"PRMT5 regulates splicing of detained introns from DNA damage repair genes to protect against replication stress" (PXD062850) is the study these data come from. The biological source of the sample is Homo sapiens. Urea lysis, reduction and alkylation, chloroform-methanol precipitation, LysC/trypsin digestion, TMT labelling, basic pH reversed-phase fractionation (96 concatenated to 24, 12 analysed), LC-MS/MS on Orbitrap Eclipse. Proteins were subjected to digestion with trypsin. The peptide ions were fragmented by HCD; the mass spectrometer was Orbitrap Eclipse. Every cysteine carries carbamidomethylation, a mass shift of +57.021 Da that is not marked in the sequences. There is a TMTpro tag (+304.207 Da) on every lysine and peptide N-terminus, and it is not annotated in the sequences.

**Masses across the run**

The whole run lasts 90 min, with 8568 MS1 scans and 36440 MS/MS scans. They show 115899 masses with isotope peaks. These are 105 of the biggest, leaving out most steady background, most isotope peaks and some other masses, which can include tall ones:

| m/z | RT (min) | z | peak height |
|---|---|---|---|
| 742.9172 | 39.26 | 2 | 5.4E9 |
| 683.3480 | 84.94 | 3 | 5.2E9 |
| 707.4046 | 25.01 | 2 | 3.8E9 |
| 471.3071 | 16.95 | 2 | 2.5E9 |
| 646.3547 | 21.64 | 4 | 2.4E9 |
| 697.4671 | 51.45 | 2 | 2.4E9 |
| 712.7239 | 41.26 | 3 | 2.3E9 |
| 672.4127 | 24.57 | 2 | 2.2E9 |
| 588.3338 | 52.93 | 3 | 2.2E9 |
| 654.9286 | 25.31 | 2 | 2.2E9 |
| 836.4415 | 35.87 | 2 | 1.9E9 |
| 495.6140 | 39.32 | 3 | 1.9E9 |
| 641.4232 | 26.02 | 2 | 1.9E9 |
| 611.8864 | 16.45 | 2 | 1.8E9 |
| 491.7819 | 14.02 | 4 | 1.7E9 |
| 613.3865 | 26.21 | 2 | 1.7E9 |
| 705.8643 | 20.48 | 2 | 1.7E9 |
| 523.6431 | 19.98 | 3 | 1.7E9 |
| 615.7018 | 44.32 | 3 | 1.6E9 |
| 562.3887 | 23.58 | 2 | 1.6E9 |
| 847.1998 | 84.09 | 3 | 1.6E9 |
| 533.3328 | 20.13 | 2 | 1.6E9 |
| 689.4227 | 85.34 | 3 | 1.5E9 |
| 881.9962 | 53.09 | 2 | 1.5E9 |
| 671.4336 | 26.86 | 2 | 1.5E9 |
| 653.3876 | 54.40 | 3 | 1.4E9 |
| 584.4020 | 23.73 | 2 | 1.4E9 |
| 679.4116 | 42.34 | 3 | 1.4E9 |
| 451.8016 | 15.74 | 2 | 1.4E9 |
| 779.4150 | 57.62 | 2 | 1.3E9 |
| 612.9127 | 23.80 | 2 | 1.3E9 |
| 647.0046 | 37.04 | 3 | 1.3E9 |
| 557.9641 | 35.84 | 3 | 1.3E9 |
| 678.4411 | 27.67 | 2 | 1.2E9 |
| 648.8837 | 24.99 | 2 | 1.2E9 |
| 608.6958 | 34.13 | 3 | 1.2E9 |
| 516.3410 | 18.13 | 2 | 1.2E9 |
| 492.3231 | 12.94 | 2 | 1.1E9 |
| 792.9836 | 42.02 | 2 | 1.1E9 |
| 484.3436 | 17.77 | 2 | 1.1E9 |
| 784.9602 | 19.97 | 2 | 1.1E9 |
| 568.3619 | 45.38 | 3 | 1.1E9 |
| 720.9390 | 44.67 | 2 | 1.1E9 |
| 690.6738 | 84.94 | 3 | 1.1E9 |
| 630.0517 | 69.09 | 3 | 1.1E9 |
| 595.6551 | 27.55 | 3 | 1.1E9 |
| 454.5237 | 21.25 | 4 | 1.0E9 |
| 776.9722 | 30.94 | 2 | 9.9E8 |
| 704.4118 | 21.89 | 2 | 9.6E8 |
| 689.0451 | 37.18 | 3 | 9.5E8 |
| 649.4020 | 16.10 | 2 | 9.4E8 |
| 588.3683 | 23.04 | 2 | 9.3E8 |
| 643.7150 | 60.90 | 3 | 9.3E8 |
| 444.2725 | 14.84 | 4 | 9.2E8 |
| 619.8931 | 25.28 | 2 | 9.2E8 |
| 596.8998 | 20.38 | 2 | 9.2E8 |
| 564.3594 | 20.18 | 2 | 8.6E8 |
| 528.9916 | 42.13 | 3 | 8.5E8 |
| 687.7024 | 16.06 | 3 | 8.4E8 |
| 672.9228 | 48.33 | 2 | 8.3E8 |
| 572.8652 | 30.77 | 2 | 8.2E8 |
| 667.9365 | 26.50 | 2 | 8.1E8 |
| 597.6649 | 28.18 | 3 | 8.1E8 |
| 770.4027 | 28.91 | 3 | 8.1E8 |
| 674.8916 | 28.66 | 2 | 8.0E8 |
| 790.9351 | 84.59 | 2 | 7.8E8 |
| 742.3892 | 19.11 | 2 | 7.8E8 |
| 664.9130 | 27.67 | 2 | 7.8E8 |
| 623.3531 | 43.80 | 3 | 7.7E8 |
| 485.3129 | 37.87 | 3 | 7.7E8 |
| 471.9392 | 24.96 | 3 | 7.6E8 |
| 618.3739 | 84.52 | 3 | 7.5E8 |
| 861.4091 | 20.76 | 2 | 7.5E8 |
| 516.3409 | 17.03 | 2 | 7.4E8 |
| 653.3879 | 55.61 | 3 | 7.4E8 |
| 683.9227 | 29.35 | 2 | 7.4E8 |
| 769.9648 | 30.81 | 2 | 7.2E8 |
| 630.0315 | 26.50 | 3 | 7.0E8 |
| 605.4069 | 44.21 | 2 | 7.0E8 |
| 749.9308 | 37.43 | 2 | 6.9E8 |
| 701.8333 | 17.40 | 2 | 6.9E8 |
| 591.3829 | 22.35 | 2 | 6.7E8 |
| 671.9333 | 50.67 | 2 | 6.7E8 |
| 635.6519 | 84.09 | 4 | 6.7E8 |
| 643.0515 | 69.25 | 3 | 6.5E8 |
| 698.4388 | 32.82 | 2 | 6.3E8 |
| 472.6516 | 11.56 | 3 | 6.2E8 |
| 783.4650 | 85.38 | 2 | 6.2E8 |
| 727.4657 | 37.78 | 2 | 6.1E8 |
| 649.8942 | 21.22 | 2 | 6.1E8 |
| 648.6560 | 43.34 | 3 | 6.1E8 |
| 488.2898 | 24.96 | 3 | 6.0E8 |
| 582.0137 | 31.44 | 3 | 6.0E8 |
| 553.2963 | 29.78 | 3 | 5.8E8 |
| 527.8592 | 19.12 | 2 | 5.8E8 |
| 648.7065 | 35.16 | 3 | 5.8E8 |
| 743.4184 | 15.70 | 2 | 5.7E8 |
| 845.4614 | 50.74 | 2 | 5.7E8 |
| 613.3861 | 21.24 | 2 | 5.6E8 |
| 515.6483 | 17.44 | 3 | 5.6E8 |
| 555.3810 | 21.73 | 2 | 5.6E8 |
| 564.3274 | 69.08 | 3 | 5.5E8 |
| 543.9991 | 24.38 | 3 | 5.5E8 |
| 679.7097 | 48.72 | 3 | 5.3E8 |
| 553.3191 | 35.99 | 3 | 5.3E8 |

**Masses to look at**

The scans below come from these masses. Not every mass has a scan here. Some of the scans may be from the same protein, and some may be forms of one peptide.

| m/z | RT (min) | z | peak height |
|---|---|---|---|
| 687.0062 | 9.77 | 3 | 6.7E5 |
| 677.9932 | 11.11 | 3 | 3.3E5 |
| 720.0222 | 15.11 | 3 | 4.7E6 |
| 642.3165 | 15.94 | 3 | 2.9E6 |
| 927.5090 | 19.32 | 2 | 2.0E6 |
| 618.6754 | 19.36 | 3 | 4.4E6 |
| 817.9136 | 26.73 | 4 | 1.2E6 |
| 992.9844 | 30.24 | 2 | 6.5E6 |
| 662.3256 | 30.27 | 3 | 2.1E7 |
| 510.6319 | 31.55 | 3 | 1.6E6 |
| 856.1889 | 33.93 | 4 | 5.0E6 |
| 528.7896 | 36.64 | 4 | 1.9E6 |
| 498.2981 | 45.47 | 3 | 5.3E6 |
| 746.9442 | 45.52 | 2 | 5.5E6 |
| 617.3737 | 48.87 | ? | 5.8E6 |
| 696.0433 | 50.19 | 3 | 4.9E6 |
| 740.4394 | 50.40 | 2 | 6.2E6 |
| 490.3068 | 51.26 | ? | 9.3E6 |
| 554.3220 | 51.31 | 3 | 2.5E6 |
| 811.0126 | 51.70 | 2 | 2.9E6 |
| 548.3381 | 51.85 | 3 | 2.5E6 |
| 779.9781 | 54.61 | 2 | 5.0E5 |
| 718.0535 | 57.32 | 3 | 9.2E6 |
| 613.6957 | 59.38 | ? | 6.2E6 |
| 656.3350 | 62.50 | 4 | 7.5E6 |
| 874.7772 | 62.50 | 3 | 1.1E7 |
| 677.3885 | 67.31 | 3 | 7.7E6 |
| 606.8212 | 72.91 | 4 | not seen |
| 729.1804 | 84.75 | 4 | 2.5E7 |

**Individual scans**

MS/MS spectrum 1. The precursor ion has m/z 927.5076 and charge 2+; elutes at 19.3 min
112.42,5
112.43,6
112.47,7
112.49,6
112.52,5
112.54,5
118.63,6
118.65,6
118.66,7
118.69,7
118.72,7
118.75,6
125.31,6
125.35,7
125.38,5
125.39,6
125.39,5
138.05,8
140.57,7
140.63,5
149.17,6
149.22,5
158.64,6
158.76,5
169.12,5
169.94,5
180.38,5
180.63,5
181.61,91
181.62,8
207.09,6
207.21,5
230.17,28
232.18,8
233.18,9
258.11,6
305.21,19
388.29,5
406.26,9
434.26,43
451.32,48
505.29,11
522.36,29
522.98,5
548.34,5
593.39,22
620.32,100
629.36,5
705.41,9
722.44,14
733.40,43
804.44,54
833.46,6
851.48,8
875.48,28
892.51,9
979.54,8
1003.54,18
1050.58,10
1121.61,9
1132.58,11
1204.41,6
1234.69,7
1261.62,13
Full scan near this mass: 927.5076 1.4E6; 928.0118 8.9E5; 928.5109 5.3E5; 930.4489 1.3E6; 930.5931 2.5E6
Putative IDs:
  EADLAAQEEAAK, probability 0.99
From: Large ribosomal subunit protein uL11m (MRPL11, Q9Y3B7)
Identified fragments: 620.32 -> b3; 804.44 -> b5; 451.32 -> y1; 733.40 -> b4; 434.26 -> b1; 522.36 -> y2; 875.48 -> b6; 593.39 -> y3; 305.21 -> cleaved tag; 1003.54 -> b7; 722.44 -> y4; 1261.62 -> b9; 505.29 -> b2; 1132.58 -> b8; 1050.58 -> y7; 406.26 -> a1; 705.41 -> y4-NH3; 1121.61 -> y8; 851.48 -> y5; 979.54 -> y6; 1234.69 -> y9; 833.46 -> y5-H2O; 258.11 -> int. QE

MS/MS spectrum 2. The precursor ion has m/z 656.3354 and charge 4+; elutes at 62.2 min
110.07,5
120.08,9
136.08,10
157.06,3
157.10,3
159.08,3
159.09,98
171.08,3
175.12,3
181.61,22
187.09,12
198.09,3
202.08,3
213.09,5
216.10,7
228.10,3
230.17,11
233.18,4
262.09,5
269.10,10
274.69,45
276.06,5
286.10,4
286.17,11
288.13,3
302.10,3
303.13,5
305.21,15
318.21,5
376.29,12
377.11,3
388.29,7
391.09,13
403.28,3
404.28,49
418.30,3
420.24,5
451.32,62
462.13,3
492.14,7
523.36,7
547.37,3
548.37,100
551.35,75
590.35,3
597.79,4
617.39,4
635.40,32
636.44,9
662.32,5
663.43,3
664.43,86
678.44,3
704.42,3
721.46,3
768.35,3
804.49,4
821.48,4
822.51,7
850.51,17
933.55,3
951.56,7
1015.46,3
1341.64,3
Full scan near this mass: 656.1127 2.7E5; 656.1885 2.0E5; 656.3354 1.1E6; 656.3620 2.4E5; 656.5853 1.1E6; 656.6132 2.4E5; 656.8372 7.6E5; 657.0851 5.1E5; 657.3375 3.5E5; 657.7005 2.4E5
Putative IDs:
  VFIWTCDDASSNTWSPK, probability 0.99
From: Protein SEC13 homolog (SEC13, P55735)
Identified fragments: 548.37 -> y2; 159.09 -> immonium W; 664.43 -> b3; 551.35 -> b2; 451.32 -> y1; 404.28 -> b1; 274.69 -> y2++; 635.40 -> y3; 850.51 -> b4; 305.21 -> cleaved tag; 391.09 -> int. CDD; 376.29 -> a1; 636.44 -> a3; 120.08 -> immonium F; 951.56 -> b5; 492.14 -> int. TCDD; 216.10 -> int. NT; 523.36 -> a2; 262.09 -> int. TC; 276.06 -> int. CD; 303.13 -> int. SNT; 318.21 -> y3++; 617.39 -> y3-H2O; 821.48 -> y4; 933.55 -> b5-H2O; 462.13 -> int. CDDA; 377.11 -> int. TCD; 302.10 -> int. DDA; 1341.64 -> b8; 159.08 -> int. AS; 288.13 -> int. WT; 202.08 -> int. SN; 198.09 -> int. NT-H2O

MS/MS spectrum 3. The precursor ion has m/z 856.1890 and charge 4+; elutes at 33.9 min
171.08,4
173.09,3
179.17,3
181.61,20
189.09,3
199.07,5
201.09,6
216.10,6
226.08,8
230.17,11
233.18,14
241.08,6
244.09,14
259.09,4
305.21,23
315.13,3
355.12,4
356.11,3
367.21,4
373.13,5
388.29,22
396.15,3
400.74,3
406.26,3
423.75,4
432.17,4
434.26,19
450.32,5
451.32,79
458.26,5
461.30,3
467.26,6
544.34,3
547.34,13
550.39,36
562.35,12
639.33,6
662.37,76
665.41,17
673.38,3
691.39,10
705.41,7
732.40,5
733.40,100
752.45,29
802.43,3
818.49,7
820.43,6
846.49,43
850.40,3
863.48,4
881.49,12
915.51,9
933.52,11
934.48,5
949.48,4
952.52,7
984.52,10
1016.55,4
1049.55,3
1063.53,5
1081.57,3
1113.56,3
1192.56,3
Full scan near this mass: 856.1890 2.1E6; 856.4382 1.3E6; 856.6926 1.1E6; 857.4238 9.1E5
Putative IDs:
  ELDAISTNEEEKEENEAESDVK via the M+1 peak, probability 0.98
From: DNA primase small subunit (PRIM1, P49642)
Identified fragments: 733.40 -> b4; 451.32 -> y1; 662.37 -> b3; 846.49 -> b5; 550.39 -> y2; 752.45 -> y4; 305.21 -> cleaved tag; 434.26 -> b1; 665.41 -> y3; 244.09 -> int. NE; 547.34 -> b2; 881.49 -> y5; 562.35 -> int. EK; 933.52 -> b6; 984.52 -> b12++; 691.39 -> int. EEK; 915.51 -> b6-H2O; 226.08 -> int. NE-H2O; 818.49 -> a5; 705.41 -> a4; 952.52 -> y6; 216.10 -> int. TN; 820.43 -> int. EEEK; 201.09 -> int. EA; 241.08 -> int. EE-H2O; 373.13 -> int. NEE; 171.08 -> int. ST-H2O; 259.09 -> int. EE; 1016.55 -> b7-H2O; 432.17 -> int. STNE; 355.12 -> int. NEE-H2O; 863.48 -> y5-H2O; 1081.57 -> y7; 406.26 -> a1; 673.38 -> int. EEK-H2O; 189.09 -> int. ST; 173.09 -> int. EA-CO; 544.34 -> int. EK-H2O; 315.13 -> int. NEA; 1113.56 -> b14++

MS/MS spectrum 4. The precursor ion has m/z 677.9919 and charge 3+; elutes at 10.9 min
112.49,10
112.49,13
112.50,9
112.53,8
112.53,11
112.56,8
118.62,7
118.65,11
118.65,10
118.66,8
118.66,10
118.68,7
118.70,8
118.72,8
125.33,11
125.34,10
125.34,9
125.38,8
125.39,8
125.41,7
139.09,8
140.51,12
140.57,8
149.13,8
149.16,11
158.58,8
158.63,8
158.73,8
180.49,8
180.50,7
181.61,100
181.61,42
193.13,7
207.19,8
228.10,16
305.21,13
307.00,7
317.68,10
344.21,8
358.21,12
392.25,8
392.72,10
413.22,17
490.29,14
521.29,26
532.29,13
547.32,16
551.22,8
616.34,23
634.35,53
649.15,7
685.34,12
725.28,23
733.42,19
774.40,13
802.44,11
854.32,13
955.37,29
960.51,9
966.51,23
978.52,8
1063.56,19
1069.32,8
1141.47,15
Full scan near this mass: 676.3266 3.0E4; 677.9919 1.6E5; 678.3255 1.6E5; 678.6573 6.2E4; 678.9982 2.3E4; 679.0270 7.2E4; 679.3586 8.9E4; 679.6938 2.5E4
Putative IDs:
  GQGSVSASVTEGQQNEQ with a sodium ion in place of a proton (+21.982 Da); the site is not settled, probability 0.90
From: Protein SEC13 homolog (SEC13, P55735)
Identified fragments: 634.35 -> b4; 955.37 -> y8; 725.28 -> y6; 616.34 -> b4-H2O; 733.42 -> b5; 547.32 -> b3; 1141.47 -> y10; 490.29 -> b2; 854.32 -> y7; 305.21 -> cleaved tag; 802.44 -> b6-H2O; 960.51 -> b8-H2O; 978.52 -> b8

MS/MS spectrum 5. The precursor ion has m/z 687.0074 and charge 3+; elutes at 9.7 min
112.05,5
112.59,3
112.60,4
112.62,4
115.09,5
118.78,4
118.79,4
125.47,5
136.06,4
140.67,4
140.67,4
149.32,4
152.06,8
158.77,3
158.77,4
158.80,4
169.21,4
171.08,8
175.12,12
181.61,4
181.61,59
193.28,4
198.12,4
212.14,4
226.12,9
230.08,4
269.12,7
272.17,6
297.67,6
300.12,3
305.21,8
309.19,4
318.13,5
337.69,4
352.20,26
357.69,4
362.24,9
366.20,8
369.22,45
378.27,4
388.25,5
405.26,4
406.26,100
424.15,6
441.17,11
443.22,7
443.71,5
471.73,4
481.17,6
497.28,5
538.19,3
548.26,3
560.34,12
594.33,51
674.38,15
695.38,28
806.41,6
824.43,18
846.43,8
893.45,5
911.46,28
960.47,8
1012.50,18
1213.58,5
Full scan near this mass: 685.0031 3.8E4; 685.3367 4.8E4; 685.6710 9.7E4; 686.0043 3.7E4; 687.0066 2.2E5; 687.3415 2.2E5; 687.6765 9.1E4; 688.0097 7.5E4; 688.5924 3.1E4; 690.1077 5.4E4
Putative IDs:
  TPGNGDGGSTSETPQPPR, probability 0.99
From: Mortality factor 4-like protein 1 (MORF4L1, Q9UBU8)
Identified fragments: 406.26 -> b1; 594.33 -> y5; 369.22 -> y3; 695.38 -> y6; 911.46 -> y8; 352.20 -> y3-NH3; 824.43 -> y7; 1012.50 -> y9; 674.38 -> b4; 175.12 -> y1; 560.34 -> b3; 441.17 -> int. PGNGD; 226.12 -> int. PQ; 846.43 -> b6; 960.47 -> b8; 305.21 -> cleaved tag; 269.12 -> int. PGN; 272.17 -> y2; 806.41 -> y7-H2O; 297.67 -> y5++; 893.45 -> y8-H2O; 318.13 -> int. TSE; 497.28 -> y4; 1213.58 -> y12; 198.12 -> int. PQ-CO; 378.27 -> a1; 230.08 -> int. GDG; 300.12 -> int. TSE-H2O

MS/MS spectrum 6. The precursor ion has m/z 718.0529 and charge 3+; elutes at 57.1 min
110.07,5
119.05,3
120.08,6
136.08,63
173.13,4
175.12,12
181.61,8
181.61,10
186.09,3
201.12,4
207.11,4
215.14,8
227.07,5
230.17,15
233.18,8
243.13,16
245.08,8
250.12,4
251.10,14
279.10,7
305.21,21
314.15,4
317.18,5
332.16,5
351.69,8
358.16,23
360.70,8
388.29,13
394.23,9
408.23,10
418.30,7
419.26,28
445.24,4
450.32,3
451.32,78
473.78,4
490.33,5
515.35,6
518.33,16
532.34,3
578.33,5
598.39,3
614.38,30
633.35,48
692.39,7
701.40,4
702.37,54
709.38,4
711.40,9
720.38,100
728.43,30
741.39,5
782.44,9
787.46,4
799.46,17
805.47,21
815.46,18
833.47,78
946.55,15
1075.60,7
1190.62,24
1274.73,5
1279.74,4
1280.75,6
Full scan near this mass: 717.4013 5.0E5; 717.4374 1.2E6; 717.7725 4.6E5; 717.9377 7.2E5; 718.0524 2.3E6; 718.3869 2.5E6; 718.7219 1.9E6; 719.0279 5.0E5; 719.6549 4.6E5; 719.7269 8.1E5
Putative IDs:
  NVDSILEDYANYK, probability 0.99
From: Mortality factor 4-like protein 1 (MORF4L1, Q9UBU8)
Identified fragments: 720.38 -> b4; 833.47 -> b5; 451.32 -> y1; 136.08 -> immonium Y; 702.37 -> b4-H2O; 633.35 -> b3; 614.38 -> y2; 728.43 -> y3; 419.26 -> b1; 1190.62 -> b8; 358.16 -> int. LED; 805.47 -> a5; 305.21 -> cleaved tag; 815.46 -> b5-H2O; 799.46 -> y4; 243.13 -> int. LE; 518.33 -> b2; 946.55 -> b6; 251.10 -> int. DY-CO; 711.40 -> y3-NH3; 782.44 -> y4-NH3; 215.14 -> int. LE-CO; 245.08 -> int. ED; 279.10 -> int. DY; 1075.60 -> b7; 692.39 -> a4; 490.33 -> a2; 227.07 -> int. ED-H2O; 201.12 -> int. SI; 173.13 -> int. SI-CO; 186.09 -> int. AN

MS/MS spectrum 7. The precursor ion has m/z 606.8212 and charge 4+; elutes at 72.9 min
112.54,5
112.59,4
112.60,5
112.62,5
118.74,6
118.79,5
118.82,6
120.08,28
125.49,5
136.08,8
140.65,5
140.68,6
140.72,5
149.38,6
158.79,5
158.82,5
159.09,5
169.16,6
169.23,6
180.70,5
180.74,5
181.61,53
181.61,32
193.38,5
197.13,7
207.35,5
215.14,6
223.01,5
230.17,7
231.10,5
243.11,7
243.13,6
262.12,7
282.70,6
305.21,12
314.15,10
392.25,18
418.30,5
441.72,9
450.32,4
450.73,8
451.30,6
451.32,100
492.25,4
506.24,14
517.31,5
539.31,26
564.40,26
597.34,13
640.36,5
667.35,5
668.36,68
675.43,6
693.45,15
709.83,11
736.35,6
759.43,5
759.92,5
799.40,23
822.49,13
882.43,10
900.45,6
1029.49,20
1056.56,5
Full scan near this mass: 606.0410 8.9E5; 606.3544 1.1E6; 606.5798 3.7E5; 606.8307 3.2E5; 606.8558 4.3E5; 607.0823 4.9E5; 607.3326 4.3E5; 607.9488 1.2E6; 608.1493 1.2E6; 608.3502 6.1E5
Putative IDs:
  SFEMTEFNQALEEIK, probability 0.99
From: Serine/threonine-protein kinase RIO2 (RIOK2, Q9BVS4)
Identified fragments: 451.32 -> y1; 668.36 -> b3; 120.08 -> immonium F; 564.40 -> y2; 539.31 -> b2; 799.40 -> b4; 1029.49 -> b6; 392.25 -> b1; 693.45 -> y3; 822.49 -> y4; 305.21 -> cleaved tag; 314.15 -> int. NQA; 882.43 -> b5-H2O; 243.11 -> int. NQ; 262.12 -> int. FN; 243.13 -> int. LE; 282.70 -> y2++; 900.45 -> b5; 215.14 -> int. LE-CO; 675.43 -> y3-H2O; 640.36 -> a3; 231.10 -> int. TE

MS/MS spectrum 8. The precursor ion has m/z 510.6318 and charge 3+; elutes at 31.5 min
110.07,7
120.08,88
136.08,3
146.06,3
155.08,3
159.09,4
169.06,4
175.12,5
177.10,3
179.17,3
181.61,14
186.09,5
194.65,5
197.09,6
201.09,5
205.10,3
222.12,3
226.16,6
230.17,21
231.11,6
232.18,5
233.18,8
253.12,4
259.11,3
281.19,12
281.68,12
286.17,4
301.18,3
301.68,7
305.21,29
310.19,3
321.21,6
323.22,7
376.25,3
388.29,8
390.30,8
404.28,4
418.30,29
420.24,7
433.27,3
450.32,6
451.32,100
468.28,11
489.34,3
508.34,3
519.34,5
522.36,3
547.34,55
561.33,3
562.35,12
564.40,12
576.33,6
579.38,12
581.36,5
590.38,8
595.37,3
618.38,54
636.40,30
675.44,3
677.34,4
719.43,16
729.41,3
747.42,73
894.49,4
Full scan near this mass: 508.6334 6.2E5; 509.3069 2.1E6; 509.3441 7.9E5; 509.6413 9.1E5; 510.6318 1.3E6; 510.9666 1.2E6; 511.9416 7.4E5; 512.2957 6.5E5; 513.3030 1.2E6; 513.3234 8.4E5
Putative IDs:
  LEAEFGQK, probability 0.99
From: Selenocysteine lyase (SCLY, Q96I15)
Identified fragments: 451.32 -> y1; 120.08 -> immonium F; 747.42 -> b4; 547.34 -> b2; 618.38 -> b3; 636.40 -> y3; 305.21 -> cleaved tag; 418.30 -> b1; 719.43 -> a4; 281.68 -> y2-NH3++; 579.38 -> y2; 562.35 -> y2-NH3; 390.30 -> a1; 590.38 -> a3; 226.16 -> y1++; 519.34 -> a2; 201.09 -> int. EA; 186.09 -> int. GQ; 894.49 -> b5; 205.10 -> int. FG; 729.41 -> b4-H2O; 310.19 -> y3-NH3++; 177.10 -> int. FG-CO

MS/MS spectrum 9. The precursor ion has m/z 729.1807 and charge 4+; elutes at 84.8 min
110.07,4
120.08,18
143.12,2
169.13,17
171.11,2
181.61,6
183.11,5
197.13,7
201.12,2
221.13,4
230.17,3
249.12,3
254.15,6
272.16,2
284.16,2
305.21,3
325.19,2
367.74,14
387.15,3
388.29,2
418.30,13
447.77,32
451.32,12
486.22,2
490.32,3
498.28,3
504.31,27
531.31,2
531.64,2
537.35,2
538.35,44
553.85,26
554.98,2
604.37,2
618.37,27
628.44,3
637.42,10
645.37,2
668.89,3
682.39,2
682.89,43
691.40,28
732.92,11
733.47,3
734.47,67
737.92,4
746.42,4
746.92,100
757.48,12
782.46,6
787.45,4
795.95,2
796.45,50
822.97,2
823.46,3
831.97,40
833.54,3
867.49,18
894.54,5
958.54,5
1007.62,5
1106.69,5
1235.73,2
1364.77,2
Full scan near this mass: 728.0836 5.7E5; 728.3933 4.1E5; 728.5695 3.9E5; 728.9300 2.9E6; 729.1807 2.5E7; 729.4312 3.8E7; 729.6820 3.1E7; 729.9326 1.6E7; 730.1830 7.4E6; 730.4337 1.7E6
Putative IDs:
  LPLEHLVEEQVAAVTFVPVSK, probability 0.99
From: Selenocysteine lyase (SCLY, Q96I15)
Identified fragments: 746.92 -> b10++; 734.47 -> y4; 796.45 -> b11++; 538.35 -> y2; 682.89 -> b9++; 831.97 -> b12++; 447.77 -> b5++; 618.37 -> b8++; 504.31 -> b6++; 553.85 -> b7++; 120.08 -> immonium F; 867.49 -> b13++; 169.13 -> int. VP-CO; 367.74 -> y4++; 418.30 -> b1; 757.48 -> b4; 451.32 -> y1; 637.42 -> y3; 197.13 -> int. VP; 254.15 -> int. AVT-H2O; 894.54 -> b5; 1106.69 -> b7; 183.11 -> int. VT-H2O; 1007.62 -> b6; 958.54 -> b15-H2O++; 737.92 -> b10-H2O++; 221.13 -> int. TF-CO; 110.07 -> immonium H; 787.45 -> b11-H2O++; 833.54 -> y5; 628.44 -> b3; 823.46 -> b12-NH3++; 305.21 -> cleaved tag; 387.15 -> int. EEQ; 249.12 -> int. TF; 143.12 -> int. VA-CO; 1235.73 -> b8; 1364.77 -> b9; 284.16 -> int. PVS; 486.22 -> int. VEEQ; 201.12 -> int. VT; 822.97 -> b12-H2O++; 171.11 -> int. VA; 272.16 -> int. AVT

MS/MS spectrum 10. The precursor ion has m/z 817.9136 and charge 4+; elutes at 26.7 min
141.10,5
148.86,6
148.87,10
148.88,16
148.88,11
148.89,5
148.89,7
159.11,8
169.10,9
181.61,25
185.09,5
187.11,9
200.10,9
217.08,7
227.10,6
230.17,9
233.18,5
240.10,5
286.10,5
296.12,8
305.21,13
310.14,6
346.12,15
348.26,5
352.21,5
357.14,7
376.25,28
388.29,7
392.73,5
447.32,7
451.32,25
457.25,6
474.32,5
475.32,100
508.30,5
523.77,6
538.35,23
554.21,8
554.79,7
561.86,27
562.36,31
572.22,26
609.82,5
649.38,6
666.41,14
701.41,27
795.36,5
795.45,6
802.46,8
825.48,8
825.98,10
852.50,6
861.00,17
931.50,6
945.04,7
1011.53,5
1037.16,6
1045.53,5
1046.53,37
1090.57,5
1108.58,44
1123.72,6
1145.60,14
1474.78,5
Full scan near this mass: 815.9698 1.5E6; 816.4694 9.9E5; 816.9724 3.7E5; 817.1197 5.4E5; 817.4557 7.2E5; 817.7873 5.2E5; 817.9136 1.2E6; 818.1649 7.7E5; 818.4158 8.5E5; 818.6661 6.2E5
Putative IDs:
  AVPETEDVQASVSDTAQQPSEEQSK, probability 0.99
From: AN1-type zinc finger protein 6 (ZFAND6, Q6FIF0)
Identified fragments: 475.32 -> b2; 1108.58 -> y7; 1046.53 -> b7; 376.25 -> b1; 701.41 -> b4; 572.22 -> int. PETED; 451.32 -> y1; 538.35 -> y2; 346.12 -> int. TED; 1145.60 -> b8; 666.41 -> y3; 305.21 -> cleaved tag; 169.10 -> int. SV-H2O; 187.11 -> int. SV; 200.10 -> int. QA; 159.11 -> int. SV-CO; 802.46 -> b5; 217.08 -> int. DT; 554.79 -> y7++; 447.32 -> a2; 795.45 -> y4; 931.50 -> b6; 227.10 -> int. PE; 649.38 -> y3-NH3; 609.82 -> y8-H2O++; 348.26 -> a1; 1011.53 -> y6; 1090.57 -> y7-H2O; 185.09 -> int. PS

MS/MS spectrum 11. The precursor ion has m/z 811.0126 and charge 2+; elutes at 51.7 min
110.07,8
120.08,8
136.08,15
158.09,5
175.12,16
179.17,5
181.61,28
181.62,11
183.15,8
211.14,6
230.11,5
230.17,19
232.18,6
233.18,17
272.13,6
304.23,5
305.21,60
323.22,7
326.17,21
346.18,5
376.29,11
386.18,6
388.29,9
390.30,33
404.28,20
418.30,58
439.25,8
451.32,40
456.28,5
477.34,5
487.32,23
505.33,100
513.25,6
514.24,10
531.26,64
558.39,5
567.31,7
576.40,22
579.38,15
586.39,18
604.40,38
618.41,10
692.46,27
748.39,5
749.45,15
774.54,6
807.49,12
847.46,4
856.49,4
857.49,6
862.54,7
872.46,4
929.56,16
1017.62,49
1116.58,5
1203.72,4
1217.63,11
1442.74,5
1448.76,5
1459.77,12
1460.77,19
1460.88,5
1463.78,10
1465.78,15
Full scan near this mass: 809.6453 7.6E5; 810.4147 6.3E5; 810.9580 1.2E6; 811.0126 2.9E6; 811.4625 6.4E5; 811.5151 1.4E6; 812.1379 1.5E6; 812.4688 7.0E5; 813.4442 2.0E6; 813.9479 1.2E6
Putative IDs:
  ISVPIDLQK, probability 0.99
From: DNA primase small subunit (PRIM1, P49642)
Identified fragments: 505.33 -> b2; 305.21 -> cleaved tag; 418.30 -> b1; 1017.62 -> y6; 451.32 -> y1; 604.40 -> b3; 390.30 -> a1; 692.46 -> y3; 487.32 -> b2-H2O; 576.40 -> a3; 326.17 -> int. PID; 586.39 -> b3-H2O; 929.56 -> b6; 579.38 -> y2; 807.49 -> y4; 183.15 -> int. PI-CO; 439.25 -> int. PIDL; 567.31 -> int. PIDLQ; 211.14 -> int. PI; 477.34 -> a2; 1203.72 -> y8
Apparently also in the isolation window: VTLMLLDQNNR/2 at m/z 810.96, with 175.12 -> y1; 531.26 -> y4; 618.41 -> b3; 749.45 -> b4; 862.54 -> b5; 872.46 -> y7; 1116.58 -> y9; 1217.63 -> y10

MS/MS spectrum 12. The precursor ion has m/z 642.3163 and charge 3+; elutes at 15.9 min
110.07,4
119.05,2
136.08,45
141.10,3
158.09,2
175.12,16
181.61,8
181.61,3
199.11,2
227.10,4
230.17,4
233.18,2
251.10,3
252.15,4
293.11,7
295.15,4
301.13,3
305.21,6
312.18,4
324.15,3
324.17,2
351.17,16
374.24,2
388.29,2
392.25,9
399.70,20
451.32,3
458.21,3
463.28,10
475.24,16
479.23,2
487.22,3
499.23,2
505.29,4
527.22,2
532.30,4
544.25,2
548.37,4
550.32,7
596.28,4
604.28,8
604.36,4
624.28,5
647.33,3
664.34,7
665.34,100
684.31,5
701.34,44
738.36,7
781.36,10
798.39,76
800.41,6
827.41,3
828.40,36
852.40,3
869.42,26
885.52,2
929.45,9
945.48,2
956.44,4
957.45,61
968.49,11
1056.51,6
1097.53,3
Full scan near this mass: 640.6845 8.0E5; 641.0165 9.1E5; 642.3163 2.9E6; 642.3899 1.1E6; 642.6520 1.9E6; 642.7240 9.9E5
Putative IDs:
  SASDYEVAPPEYHR, probability 0.99
From: Mortality factor 4-like protein 1 (MORF4L1, Q9UBU8)
Identified fragments: 665.34 -> b4; 798.39 -> y6; 957.45 -> b6; 136.08 -> immonium Y; 701.34 -> y5; 828.40 -> b5; 869.42 -> y7; 399.70 -> y6++; 175.12 -> y1; 351.17 -> y5++; 475.24 -> y3; 968.49 -> y8; 781.36 -> y6-NH3; 463.28 -> b2; 392.25 -> b1; 929.45 -> a6; 604.28 -> y4; 550.32 -> b3; 293.11 -> int. YE; 800.41 -> a5; 305.21 -> cleaved tag; 1056.51 -> b7; 624.28 -> int. PPEYH; 684.31 -> y5-NH3; 295.15 -> y2-NH3; 312.18 -> y2; 532.30 -> b3-H2O; 110.07 -> immonium H; 227.10 -> int. PE; 324.15 -> int. PPE; 301.13 -> int. YH; 458.21 -> y3-NH3; 647.33 -> b4-H2O; 487.22 -> int. PPEY; 1097.53 -> y9; 852.40 -> y7-NH3; 527.22 -> int. PEYH; 158.09 -> y1-NH3; 199.11 -> int. PE-CO

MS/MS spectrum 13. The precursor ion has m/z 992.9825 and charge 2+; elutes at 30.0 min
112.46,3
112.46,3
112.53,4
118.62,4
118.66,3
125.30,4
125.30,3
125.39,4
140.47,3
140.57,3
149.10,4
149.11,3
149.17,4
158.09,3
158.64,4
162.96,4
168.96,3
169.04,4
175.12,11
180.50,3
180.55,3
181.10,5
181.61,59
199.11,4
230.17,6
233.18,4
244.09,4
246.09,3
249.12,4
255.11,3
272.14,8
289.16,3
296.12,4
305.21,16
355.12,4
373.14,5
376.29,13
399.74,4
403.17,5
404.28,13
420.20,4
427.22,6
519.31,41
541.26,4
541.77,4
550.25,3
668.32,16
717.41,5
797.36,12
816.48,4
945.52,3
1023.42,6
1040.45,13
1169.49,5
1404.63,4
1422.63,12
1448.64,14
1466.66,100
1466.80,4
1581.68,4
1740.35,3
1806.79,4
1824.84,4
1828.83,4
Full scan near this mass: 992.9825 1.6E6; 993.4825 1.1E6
Putative IDs:
  VDPTVENEETFMNR, probability 0.99
From: Mortality factor 4-like protein 1 (MORF4L1, Q9UBU8)
Identified fragments: 1466.66 -> y12; 519.31 -> b2; 668.32 -> y5; 305.21 -> cleaved tag; 1448.64 -> y12-H2O; 1040.45 -> y8; 404.28 -> b1; 376.29 -> a1; 797.36 -> y6; 175.12 -> y1; 272.14 -> y2-NH3; 427.22 -> int. PTVE; 1023.42 -> y8-NH3; 181.10 -> int. PT-H2O; 1169.49 -> y9; 373.14 -> int. ENE; 403.17 -> y3-NH3; 717.41 -> b4; 244.09 -> int. EN; 816.48 -> b5; 355.12 -> int. ENE-H2O; 420.20 -> y3; 1581.68 -> y13; 541.26 -> int. PTVEN; 249.12 -> int. TF; 199.11 -> int. PT; 550.25 -> y4-NH3; 945.52 -> b6; 246.09 -> int. MN; 158.09 -> y1-NH3; 289.16 -> y2

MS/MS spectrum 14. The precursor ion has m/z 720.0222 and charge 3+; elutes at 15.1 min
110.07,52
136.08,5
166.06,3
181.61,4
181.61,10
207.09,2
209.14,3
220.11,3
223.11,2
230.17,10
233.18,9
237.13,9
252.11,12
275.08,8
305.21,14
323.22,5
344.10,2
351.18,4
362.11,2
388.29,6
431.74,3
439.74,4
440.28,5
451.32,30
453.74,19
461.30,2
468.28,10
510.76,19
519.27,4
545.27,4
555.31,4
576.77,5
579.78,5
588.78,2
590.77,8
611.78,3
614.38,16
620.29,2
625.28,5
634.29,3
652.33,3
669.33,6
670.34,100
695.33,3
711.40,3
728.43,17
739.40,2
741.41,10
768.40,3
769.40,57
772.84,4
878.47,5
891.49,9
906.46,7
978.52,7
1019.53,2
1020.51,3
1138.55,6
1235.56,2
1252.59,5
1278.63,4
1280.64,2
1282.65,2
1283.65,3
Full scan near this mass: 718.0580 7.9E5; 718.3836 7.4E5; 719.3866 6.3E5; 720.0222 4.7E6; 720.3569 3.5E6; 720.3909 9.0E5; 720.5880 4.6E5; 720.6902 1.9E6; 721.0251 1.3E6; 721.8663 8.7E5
Putative IDs:
  YSDVHNCSYNYK, probability 0.99
From: AN1-type zinc finger protein 6 (ZFAND6, Q6FIF0)
Identified fragments: 670.34 -> b3; 769.40 -> b4; 110.07 -> immonium H; 451.32 -> y1; 453.74 -> b5++; 510.76 -> b6++; 728.43 -> y3; 614.38 -> y2; 305.21 -> cleaved tag; 252.11 -> int. HN; 741.41 -> a4; 468.28 -> b1; 891.49 -> y4; 237.13 -> int. VH; 275.08 -> int. NC; 590.77 -> b7++; 978.52 -> y5; 906.46 -> b5; 1138.55 -> y6; 440.28 -> a1; 136.08 -> immonium Y; 625.28 -> b8-H2O++; 878.47 -> a5; 1252.59 -> y7; 555.31 -> b2; 351.18 -> int. VHN; 772.84 -> b10++; 711.40 -> y3-NH3; 695.33 -> y8++; 652.33 -> b3-H2O; 209.14 -> int. VH-CO; 1020.51 -> b6; 634.29 -> b8++; 362.11 -> int. NCS; 344.10 -> int. NCS-H2O; 1235.56 -> y7-NH3

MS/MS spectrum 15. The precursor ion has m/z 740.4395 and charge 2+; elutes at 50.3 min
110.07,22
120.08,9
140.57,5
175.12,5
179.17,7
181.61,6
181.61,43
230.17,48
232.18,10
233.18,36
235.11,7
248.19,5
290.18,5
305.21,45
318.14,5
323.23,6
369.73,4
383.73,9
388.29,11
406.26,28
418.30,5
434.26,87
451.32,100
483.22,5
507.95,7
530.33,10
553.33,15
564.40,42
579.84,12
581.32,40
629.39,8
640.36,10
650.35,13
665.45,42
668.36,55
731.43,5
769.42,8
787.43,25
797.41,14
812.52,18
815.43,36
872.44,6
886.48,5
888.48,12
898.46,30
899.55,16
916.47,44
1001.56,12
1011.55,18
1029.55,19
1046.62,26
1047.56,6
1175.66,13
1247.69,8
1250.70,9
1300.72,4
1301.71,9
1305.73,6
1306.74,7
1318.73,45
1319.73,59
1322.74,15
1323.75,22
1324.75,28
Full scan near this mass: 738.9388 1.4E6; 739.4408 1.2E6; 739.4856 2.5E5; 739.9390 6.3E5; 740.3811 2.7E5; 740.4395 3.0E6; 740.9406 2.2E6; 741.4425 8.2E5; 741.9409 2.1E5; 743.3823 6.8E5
Putative IDs:
  EFSFTLK, probability 0.99
From: DNA primase small subunit (PRIM1, P49642)
Identified fragments: 451.32 -> y1; 434.26 -> b1; 668.36 -> b3; 305.21 -> cleaved tag; 916.47 -> b5; 564.40 -> y2; 665.45 -> y3; 581.32 -> b2; 815.43 -> b4; 898.46 -> b5-H2O; 406.26 -> a1; 1046.62 -> y6; 787.43 -> a4; 1029.55 -> b6; 1011.55 -> b6-H2O; 812.52 -> y4; 899.55 -> y5; 553.33 -> a2; 797.41 -> b4-H2O; 650.35 -> b3-H2O; 1001.56 -> a6; 888.48 -> a5; 640.36 -> a3; 120.08 -> immonium F; 235.11 -> int. FS; 483.22 -> int. FSFT; 731.43 -> p-H2O++

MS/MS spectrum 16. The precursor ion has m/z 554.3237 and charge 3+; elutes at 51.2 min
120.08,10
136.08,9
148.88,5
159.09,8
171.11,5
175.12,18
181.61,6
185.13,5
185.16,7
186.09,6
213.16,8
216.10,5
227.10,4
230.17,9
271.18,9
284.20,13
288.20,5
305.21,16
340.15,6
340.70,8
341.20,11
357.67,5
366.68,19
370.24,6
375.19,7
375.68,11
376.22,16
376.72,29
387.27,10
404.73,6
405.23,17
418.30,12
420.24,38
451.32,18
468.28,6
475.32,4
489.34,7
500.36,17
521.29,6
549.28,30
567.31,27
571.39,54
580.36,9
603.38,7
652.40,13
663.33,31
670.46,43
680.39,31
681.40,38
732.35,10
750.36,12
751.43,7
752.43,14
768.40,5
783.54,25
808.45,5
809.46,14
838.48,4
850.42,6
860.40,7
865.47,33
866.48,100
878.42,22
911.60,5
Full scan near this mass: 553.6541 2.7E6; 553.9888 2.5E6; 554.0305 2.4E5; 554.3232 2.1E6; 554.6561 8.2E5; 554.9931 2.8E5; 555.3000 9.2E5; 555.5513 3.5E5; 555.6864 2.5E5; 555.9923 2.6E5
Putative IDs:
  DENSQLVAIVLR, probability 0.99
From: DDB1- and CUL4-associated factor 1 (DCAF1, Q9Y4B6)
Identified fragments: 571.39 -> y5; 670.46 -> y6; 420.24 -> b1; 663.33 -> b3; 549.28 -> b2; 783.54 -> y7; 878.42 -> b5; 175.12 -> y1; 500.36 -> y4; 305.21 -> cleaved tag; 284.20 -> int. LVA; 750.36 -> b4; 732.35 -> b4-H2O; 387.27 -> y3; 271.18 -> y2-NH3; 860.40 -> b5-H2O; 521.29 -> a2; 370.24 -> y3-NH3; 850.42 -> a5; 911.60 -> y8; 288.20 -> y2

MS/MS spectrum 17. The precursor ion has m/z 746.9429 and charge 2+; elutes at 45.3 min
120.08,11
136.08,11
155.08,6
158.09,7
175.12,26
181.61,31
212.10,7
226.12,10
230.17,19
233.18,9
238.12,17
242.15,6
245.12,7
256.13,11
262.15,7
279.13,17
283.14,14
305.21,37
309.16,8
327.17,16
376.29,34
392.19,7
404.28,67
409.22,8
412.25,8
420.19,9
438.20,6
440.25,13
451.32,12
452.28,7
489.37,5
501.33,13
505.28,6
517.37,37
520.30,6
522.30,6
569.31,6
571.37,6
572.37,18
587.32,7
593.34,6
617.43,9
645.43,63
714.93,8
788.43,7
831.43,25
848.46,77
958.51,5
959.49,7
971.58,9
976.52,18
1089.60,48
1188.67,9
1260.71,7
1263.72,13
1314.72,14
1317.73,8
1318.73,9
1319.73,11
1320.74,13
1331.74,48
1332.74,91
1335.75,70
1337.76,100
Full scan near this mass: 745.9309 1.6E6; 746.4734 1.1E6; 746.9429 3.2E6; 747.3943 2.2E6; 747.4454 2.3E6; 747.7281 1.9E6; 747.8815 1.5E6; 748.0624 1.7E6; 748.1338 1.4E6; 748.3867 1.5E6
Putative IDs:
  VLQPGTALFSR, probability 0.99
From: Guanine nucleotide exchange factor MSS4 (RABIF, P47224)
Identified fragments: 848.46 -> y8; 404.28 -> b1; 645.43 -> b3; 1089.60 -> y10; 517.37 -> b2; 305.21 -> cleaved tag; 376.29 -> a1; 175.12 -> y1; 831.43 -> y8-NH3; 976.52 -> y9; 238.12 -> int. PGT-H2O; 327.17 -> int. PGTA; 283.14 -> int. QPG; 440.25 -> int. PGTAL; 256.13 -> int. PGT; 120.08 -> immonium F; 226.12 -> int. QP; 971.58 -> b7; 617.43 -> a3; 409.22 -> y3; 587.32 -> int. PGTALF; 392.19 -> y3-NH3; 959.49 -> y9-NH3; 262.15 -> y2; 245.12 -> y2-NH3; 158.09 -> y1-NH3; 155.08 -> int. PG; 522.30 -> y4; 242.15 -> int. LQ; 593.34 -> y5; 505.28 -> y4-NH3; 958.51 -> y9-H2O; 489.37 -> a2

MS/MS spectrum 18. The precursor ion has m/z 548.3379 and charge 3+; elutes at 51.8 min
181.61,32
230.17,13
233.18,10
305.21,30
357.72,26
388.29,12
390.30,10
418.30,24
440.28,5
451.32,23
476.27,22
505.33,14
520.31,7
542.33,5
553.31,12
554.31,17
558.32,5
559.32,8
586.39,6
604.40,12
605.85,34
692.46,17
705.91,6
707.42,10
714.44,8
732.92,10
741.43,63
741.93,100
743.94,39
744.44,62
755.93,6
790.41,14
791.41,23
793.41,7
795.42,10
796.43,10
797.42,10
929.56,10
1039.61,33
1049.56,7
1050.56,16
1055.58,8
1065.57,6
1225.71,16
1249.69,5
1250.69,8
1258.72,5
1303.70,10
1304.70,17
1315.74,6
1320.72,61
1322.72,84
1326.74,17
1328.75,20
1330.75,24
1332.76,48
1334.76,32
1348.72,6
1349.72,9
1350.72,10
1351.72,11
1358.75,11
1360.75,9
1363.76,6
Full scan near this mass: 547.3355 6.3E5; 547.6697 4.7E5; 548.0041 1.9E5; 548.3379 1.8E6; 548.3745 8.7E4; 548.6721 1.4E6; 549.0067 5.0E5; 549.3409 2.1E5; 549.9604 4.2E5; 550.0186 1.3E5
Putative IDs: not identified

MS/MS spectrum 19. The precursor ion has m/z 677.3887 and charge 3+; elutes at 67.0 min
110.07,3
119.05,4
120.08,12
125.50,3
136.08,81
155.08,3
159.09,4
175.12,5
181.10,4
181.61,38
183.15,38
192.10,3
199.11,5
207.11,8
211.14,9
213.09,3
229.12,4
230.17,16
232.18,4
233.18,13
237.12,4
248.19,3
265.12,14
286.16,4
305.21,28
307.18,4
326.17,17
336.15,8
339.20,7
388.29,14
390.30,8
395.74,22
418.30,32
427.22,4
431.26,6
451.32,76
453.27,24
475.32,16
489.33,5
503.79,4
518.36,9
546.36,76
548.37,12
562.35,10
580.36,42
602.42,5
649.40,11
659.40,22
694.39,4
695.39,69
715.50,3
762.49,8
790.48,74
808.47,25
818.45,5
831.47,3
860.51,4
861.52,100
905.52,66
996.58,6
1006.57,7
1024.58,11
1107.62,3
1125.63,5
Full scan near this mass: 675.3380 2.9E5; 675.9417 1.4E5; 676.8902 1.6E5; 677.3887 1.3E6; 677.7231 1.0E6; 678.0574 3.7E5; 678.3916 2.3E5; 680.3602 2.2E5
Putative IDs:
  IGAMLAYTPLDEK, probability 0.99
From: Mortality factor 4-like protein 1 (MORF4L1, Q9UBU8) (or a close relative)
Identified fragments: 861.52 -> b6; 136.08 -> immonium Y; 451.32 -> y1; 546.36 -> b3; 790.48 -> b5; 695.39 -> y3; 905.52 -> y5; 580.36 -> y2; 183.15 -> int. PL-CO; 418.30 -> b1; 305.21 -> cleaved tag; 808.47 -> y4; 453.27 -> y5++; 326.17 -> int. PLD; 475.32 -> b2; 265.12 -> int. YT; 1024.58 -> b7; 562.35 -> y2-H2O; 211.14 -> int. PL; 518.36 -> a3; 762.49 -> a5; 390.30 -> a1; 336.15 -> int. AYT; 1006.57 -> y6; 996.58 -> a7; 1125.63 -> b8; 199.11 -> int. TP; 229.12 -> int. LD; 237.12 -> int. YT-CO; 181.10 -> int. TP-H2O; 427.22 -> int. TPLD; 503.79 -> y6++; 1107.62 -> b8-H2O

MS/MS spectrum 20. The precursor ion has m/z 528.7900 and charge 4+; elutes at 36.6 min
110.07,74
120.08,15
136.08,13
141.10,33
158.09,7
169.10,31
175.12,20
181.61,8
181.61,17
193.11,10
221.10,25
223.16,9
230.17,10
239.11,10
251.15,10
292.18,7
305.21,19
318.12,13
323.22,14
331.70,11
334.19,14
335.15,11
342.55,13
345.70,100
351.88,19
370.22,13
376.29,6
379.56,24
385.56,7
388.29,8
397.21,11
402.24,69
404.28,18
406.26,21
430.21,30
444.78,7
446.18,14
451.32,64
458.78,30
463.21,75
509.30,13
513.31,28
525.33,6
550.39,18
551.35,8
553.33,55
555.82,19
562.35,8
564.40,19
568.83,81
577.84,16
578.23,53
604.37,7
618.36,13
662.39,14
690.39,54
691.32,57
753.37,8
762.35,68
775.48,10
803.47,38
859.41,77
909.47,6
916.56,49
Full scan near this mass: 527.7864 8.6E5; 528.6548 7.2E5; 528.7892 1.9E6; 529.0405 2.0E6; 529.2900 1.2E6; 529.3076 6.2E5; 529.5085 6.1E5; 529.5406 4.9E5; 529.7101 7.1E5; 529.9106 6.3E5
Putative IDs:
  TFHLLHTVPALDQCR, probability 0.99
From: DDB1- and CUL4-associated factor 1 (DCAF1, Q9Y4B6)
Identified fragments: 345.70 -> b3++; 568.83 -> b7-H2O++; 859.41 -> y7; 463.21 -> y3; 110.07 -> immonium H; 402.24 -> b4++; 762.35 -> y6; 691.32 -> y5; 553.33 -> b2; 690.39 -> b3; 578.23 -> y4; 916.56 -> b5; 803.47 -> b4; 141.10 -> int. PA-CO; 169.10 -> int. PA; 458.78 -> b5++; 430.21 -> y7++; 221.10 -> int. HT-H2O; 406.26 -> b1; 175.12 -> y1; 305.21 -> cleaved tag; 351.88 -> b6+++; 577.84 -> b7++; 120.08 -> immonium F; 446.18 -> y3-NH3; 662.39 -> a3; 318.12 -> y2-NH3; 618.36 -> b8-H2O++; 397.21 -> int. PALD; 335.15 -> y2; 251.15 -> int. HL; 239.11 -> int. HT; 775.48 -> a4; 223.16 -> int. HL-CO; 385.56 -> b7+++; 158.09 -> y1-NH3; 525.33 -> a2

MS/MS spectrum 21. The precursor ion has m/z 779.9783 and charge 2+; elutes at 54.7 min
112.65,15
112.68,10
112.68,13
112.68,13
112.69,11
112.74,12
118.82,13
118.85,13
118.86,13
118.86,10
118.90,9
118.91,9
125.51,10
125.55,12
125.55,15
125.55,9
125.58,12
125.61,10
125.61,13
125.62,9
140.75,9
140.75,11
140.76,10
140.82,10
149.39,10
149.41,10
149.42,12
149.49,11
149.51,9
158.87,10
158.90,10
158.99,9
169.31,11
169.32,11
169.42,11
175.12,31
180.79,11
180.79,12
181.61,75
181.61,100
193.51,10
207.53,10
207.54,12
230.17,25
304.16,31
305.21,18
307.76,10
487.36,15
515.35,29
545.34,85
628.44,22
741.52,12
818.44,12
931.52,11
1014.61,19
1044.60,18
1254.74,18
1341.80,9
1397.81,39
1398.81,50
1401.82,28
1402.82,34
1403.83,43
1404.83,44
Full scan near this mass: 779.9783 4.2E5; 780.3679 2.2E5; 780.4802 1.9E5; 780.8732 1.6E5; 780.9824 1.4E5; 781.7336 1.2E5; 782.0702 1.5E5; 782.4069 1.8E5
Putative IDs:
  PLLIGTDVSLAR, probability 0.75
From: DDB1- and CUL4-associated factor 1 (DCAF1, Q9Y4B6), if the peptide is right
Identified fragments: 545.34 -> y5; 175.12 -> y1; 515.35 -> b2; 628.44 -> b3; 1014.61 -> b7; 1044.60 -> y10; 305.21 -> cleaved tag; 487.36 -> a2; 741.52 -> b4; 818.44 -> y8; 931.52 -> y9

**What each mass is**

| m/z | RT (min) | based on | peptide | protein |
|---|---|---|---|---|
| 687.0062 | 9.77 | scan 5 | TPGNGDGGSTSETPQPPR | MORF4L1 |
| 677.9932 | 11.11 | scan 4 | GQGSVSASVTEGQQNEQ + a sodium ion in place of a proton (+21.982 Da) (site open) | SEC13 |
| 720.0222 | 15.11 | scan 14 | YSDVHNCSYNYK | ZFAND6 |
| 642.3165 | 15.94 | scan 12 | SASDYEVAPPEYHR | MORF4L1 |
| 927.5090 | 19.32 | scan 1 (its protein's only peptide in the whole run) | EADLAAQEEAAK | MRPL11 (rests on one peptide) |
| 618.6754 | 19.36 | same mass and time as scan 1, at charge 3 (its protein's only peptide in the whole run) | EADLAAQEEAAK | MRPL11 (rests on one peptide) |
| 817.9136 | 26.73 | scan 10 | AVPETEDVQASVSDTAQQPSEEQSK | ZFAND6 |
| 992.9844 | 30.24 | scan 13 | VDPTVENEETFMNR | MORF4L1 |
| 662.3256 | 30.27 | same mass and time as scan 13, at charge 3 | VDPTVENEETFMNR | MORF4L1 |
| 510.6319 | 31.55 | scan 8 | LEAEFGQK | SCLY |
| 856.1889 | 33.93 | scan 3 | ELDAISTNEEEKEENEAESDVK via the M+1 peak | PRIM1 |
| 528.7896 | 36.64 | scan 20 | TFHLLHTVPALDQCR | DCAF1 |
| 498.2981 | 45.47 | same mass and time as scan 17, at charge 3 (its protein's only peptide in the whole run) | VLQPGTALFSR | RABIF (rests on one peptide) |
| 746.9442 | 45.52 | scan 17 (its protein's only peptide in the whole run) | VLQPGTALFSR | RABIF (rests on one peptide) |
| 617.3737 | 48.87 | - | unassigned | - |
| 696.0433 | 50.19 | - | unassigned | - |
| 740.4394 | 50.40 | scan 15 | EFSFTLK | PRIM1 |
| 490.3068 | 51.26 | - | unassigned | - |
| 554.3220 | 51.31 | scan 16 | DENSQLVAIVLR | DCAF1 |
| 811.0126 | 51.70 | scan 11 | ISVPIDLQK | PRIM1 |
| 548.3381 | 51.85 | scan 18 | unassigned | - |
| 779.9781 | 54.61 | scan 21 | PLLIGTDVSLAR (uncertain) | DCAF1, if the peptide is right |
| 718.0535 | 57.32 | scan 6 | NVDSILEDYANYK | MORF4L1 |
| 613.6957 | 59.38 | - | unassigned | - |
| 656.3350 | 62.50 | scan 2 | VFIWTCDDASSNTWSPK | SEC13 |
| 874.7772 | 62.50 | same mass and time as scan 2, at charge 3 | VFIWTCDDASSNTWSPK | SEC13 |
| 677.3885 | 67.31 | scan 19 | IGAMLAYTPLDEK | MORF4L1 (or a close relative) |
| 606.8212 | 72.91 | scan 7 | SFEMTEFNQALEEIK | RIOK2 |
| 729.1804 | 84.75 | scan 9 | LPLEHLVEEQVAAVTFVPVSK | SCLY |

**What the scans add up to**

- Scans 2 and 4: 2 peptides of Protein SEC13 homolog (SEC13, P55735). These scans cover residues 240-256 and 306-322 of its 322 residues.
- Scans 3, 11 and 15: 3 peptides of DNA primase small subunit (PRIM1, P49642). These scans cover residues 44-50, 330-338 and 356-377 of its 420 residues.
- Scans 5, 6, 12, 13 and 19: 5 peptides of Mortality factor 4-like protein 1 (MORF4L1, Q9UBU8). These scans cover residues 156-173, 179-192, 228-240, 309-321 and 346-359 of its 362 residues. 1 of the peptides could also come from a close relative.
- Scans 8 and 9: 2 peptides of Selenocysteine lyase (SCLY, Q96I15). These scans cover residues 150-170 and 334-341 of its 445 residues.
- Scans 10 and 14: 2 peptides of AN1-type zinc finger protein 6 (ZFAND6, Q6FIF0). These scans cover residues 113-137 and 175-186 of its 208 residues.
- Scans 16 and 20: 2 peptides of DDB1- and CUL4-associated factor 1 (DCAF1, Q9Y4B6). These scans cover residues 166-177 and 1284-1298 of its 1507 residues. Scan 21 may belong here too.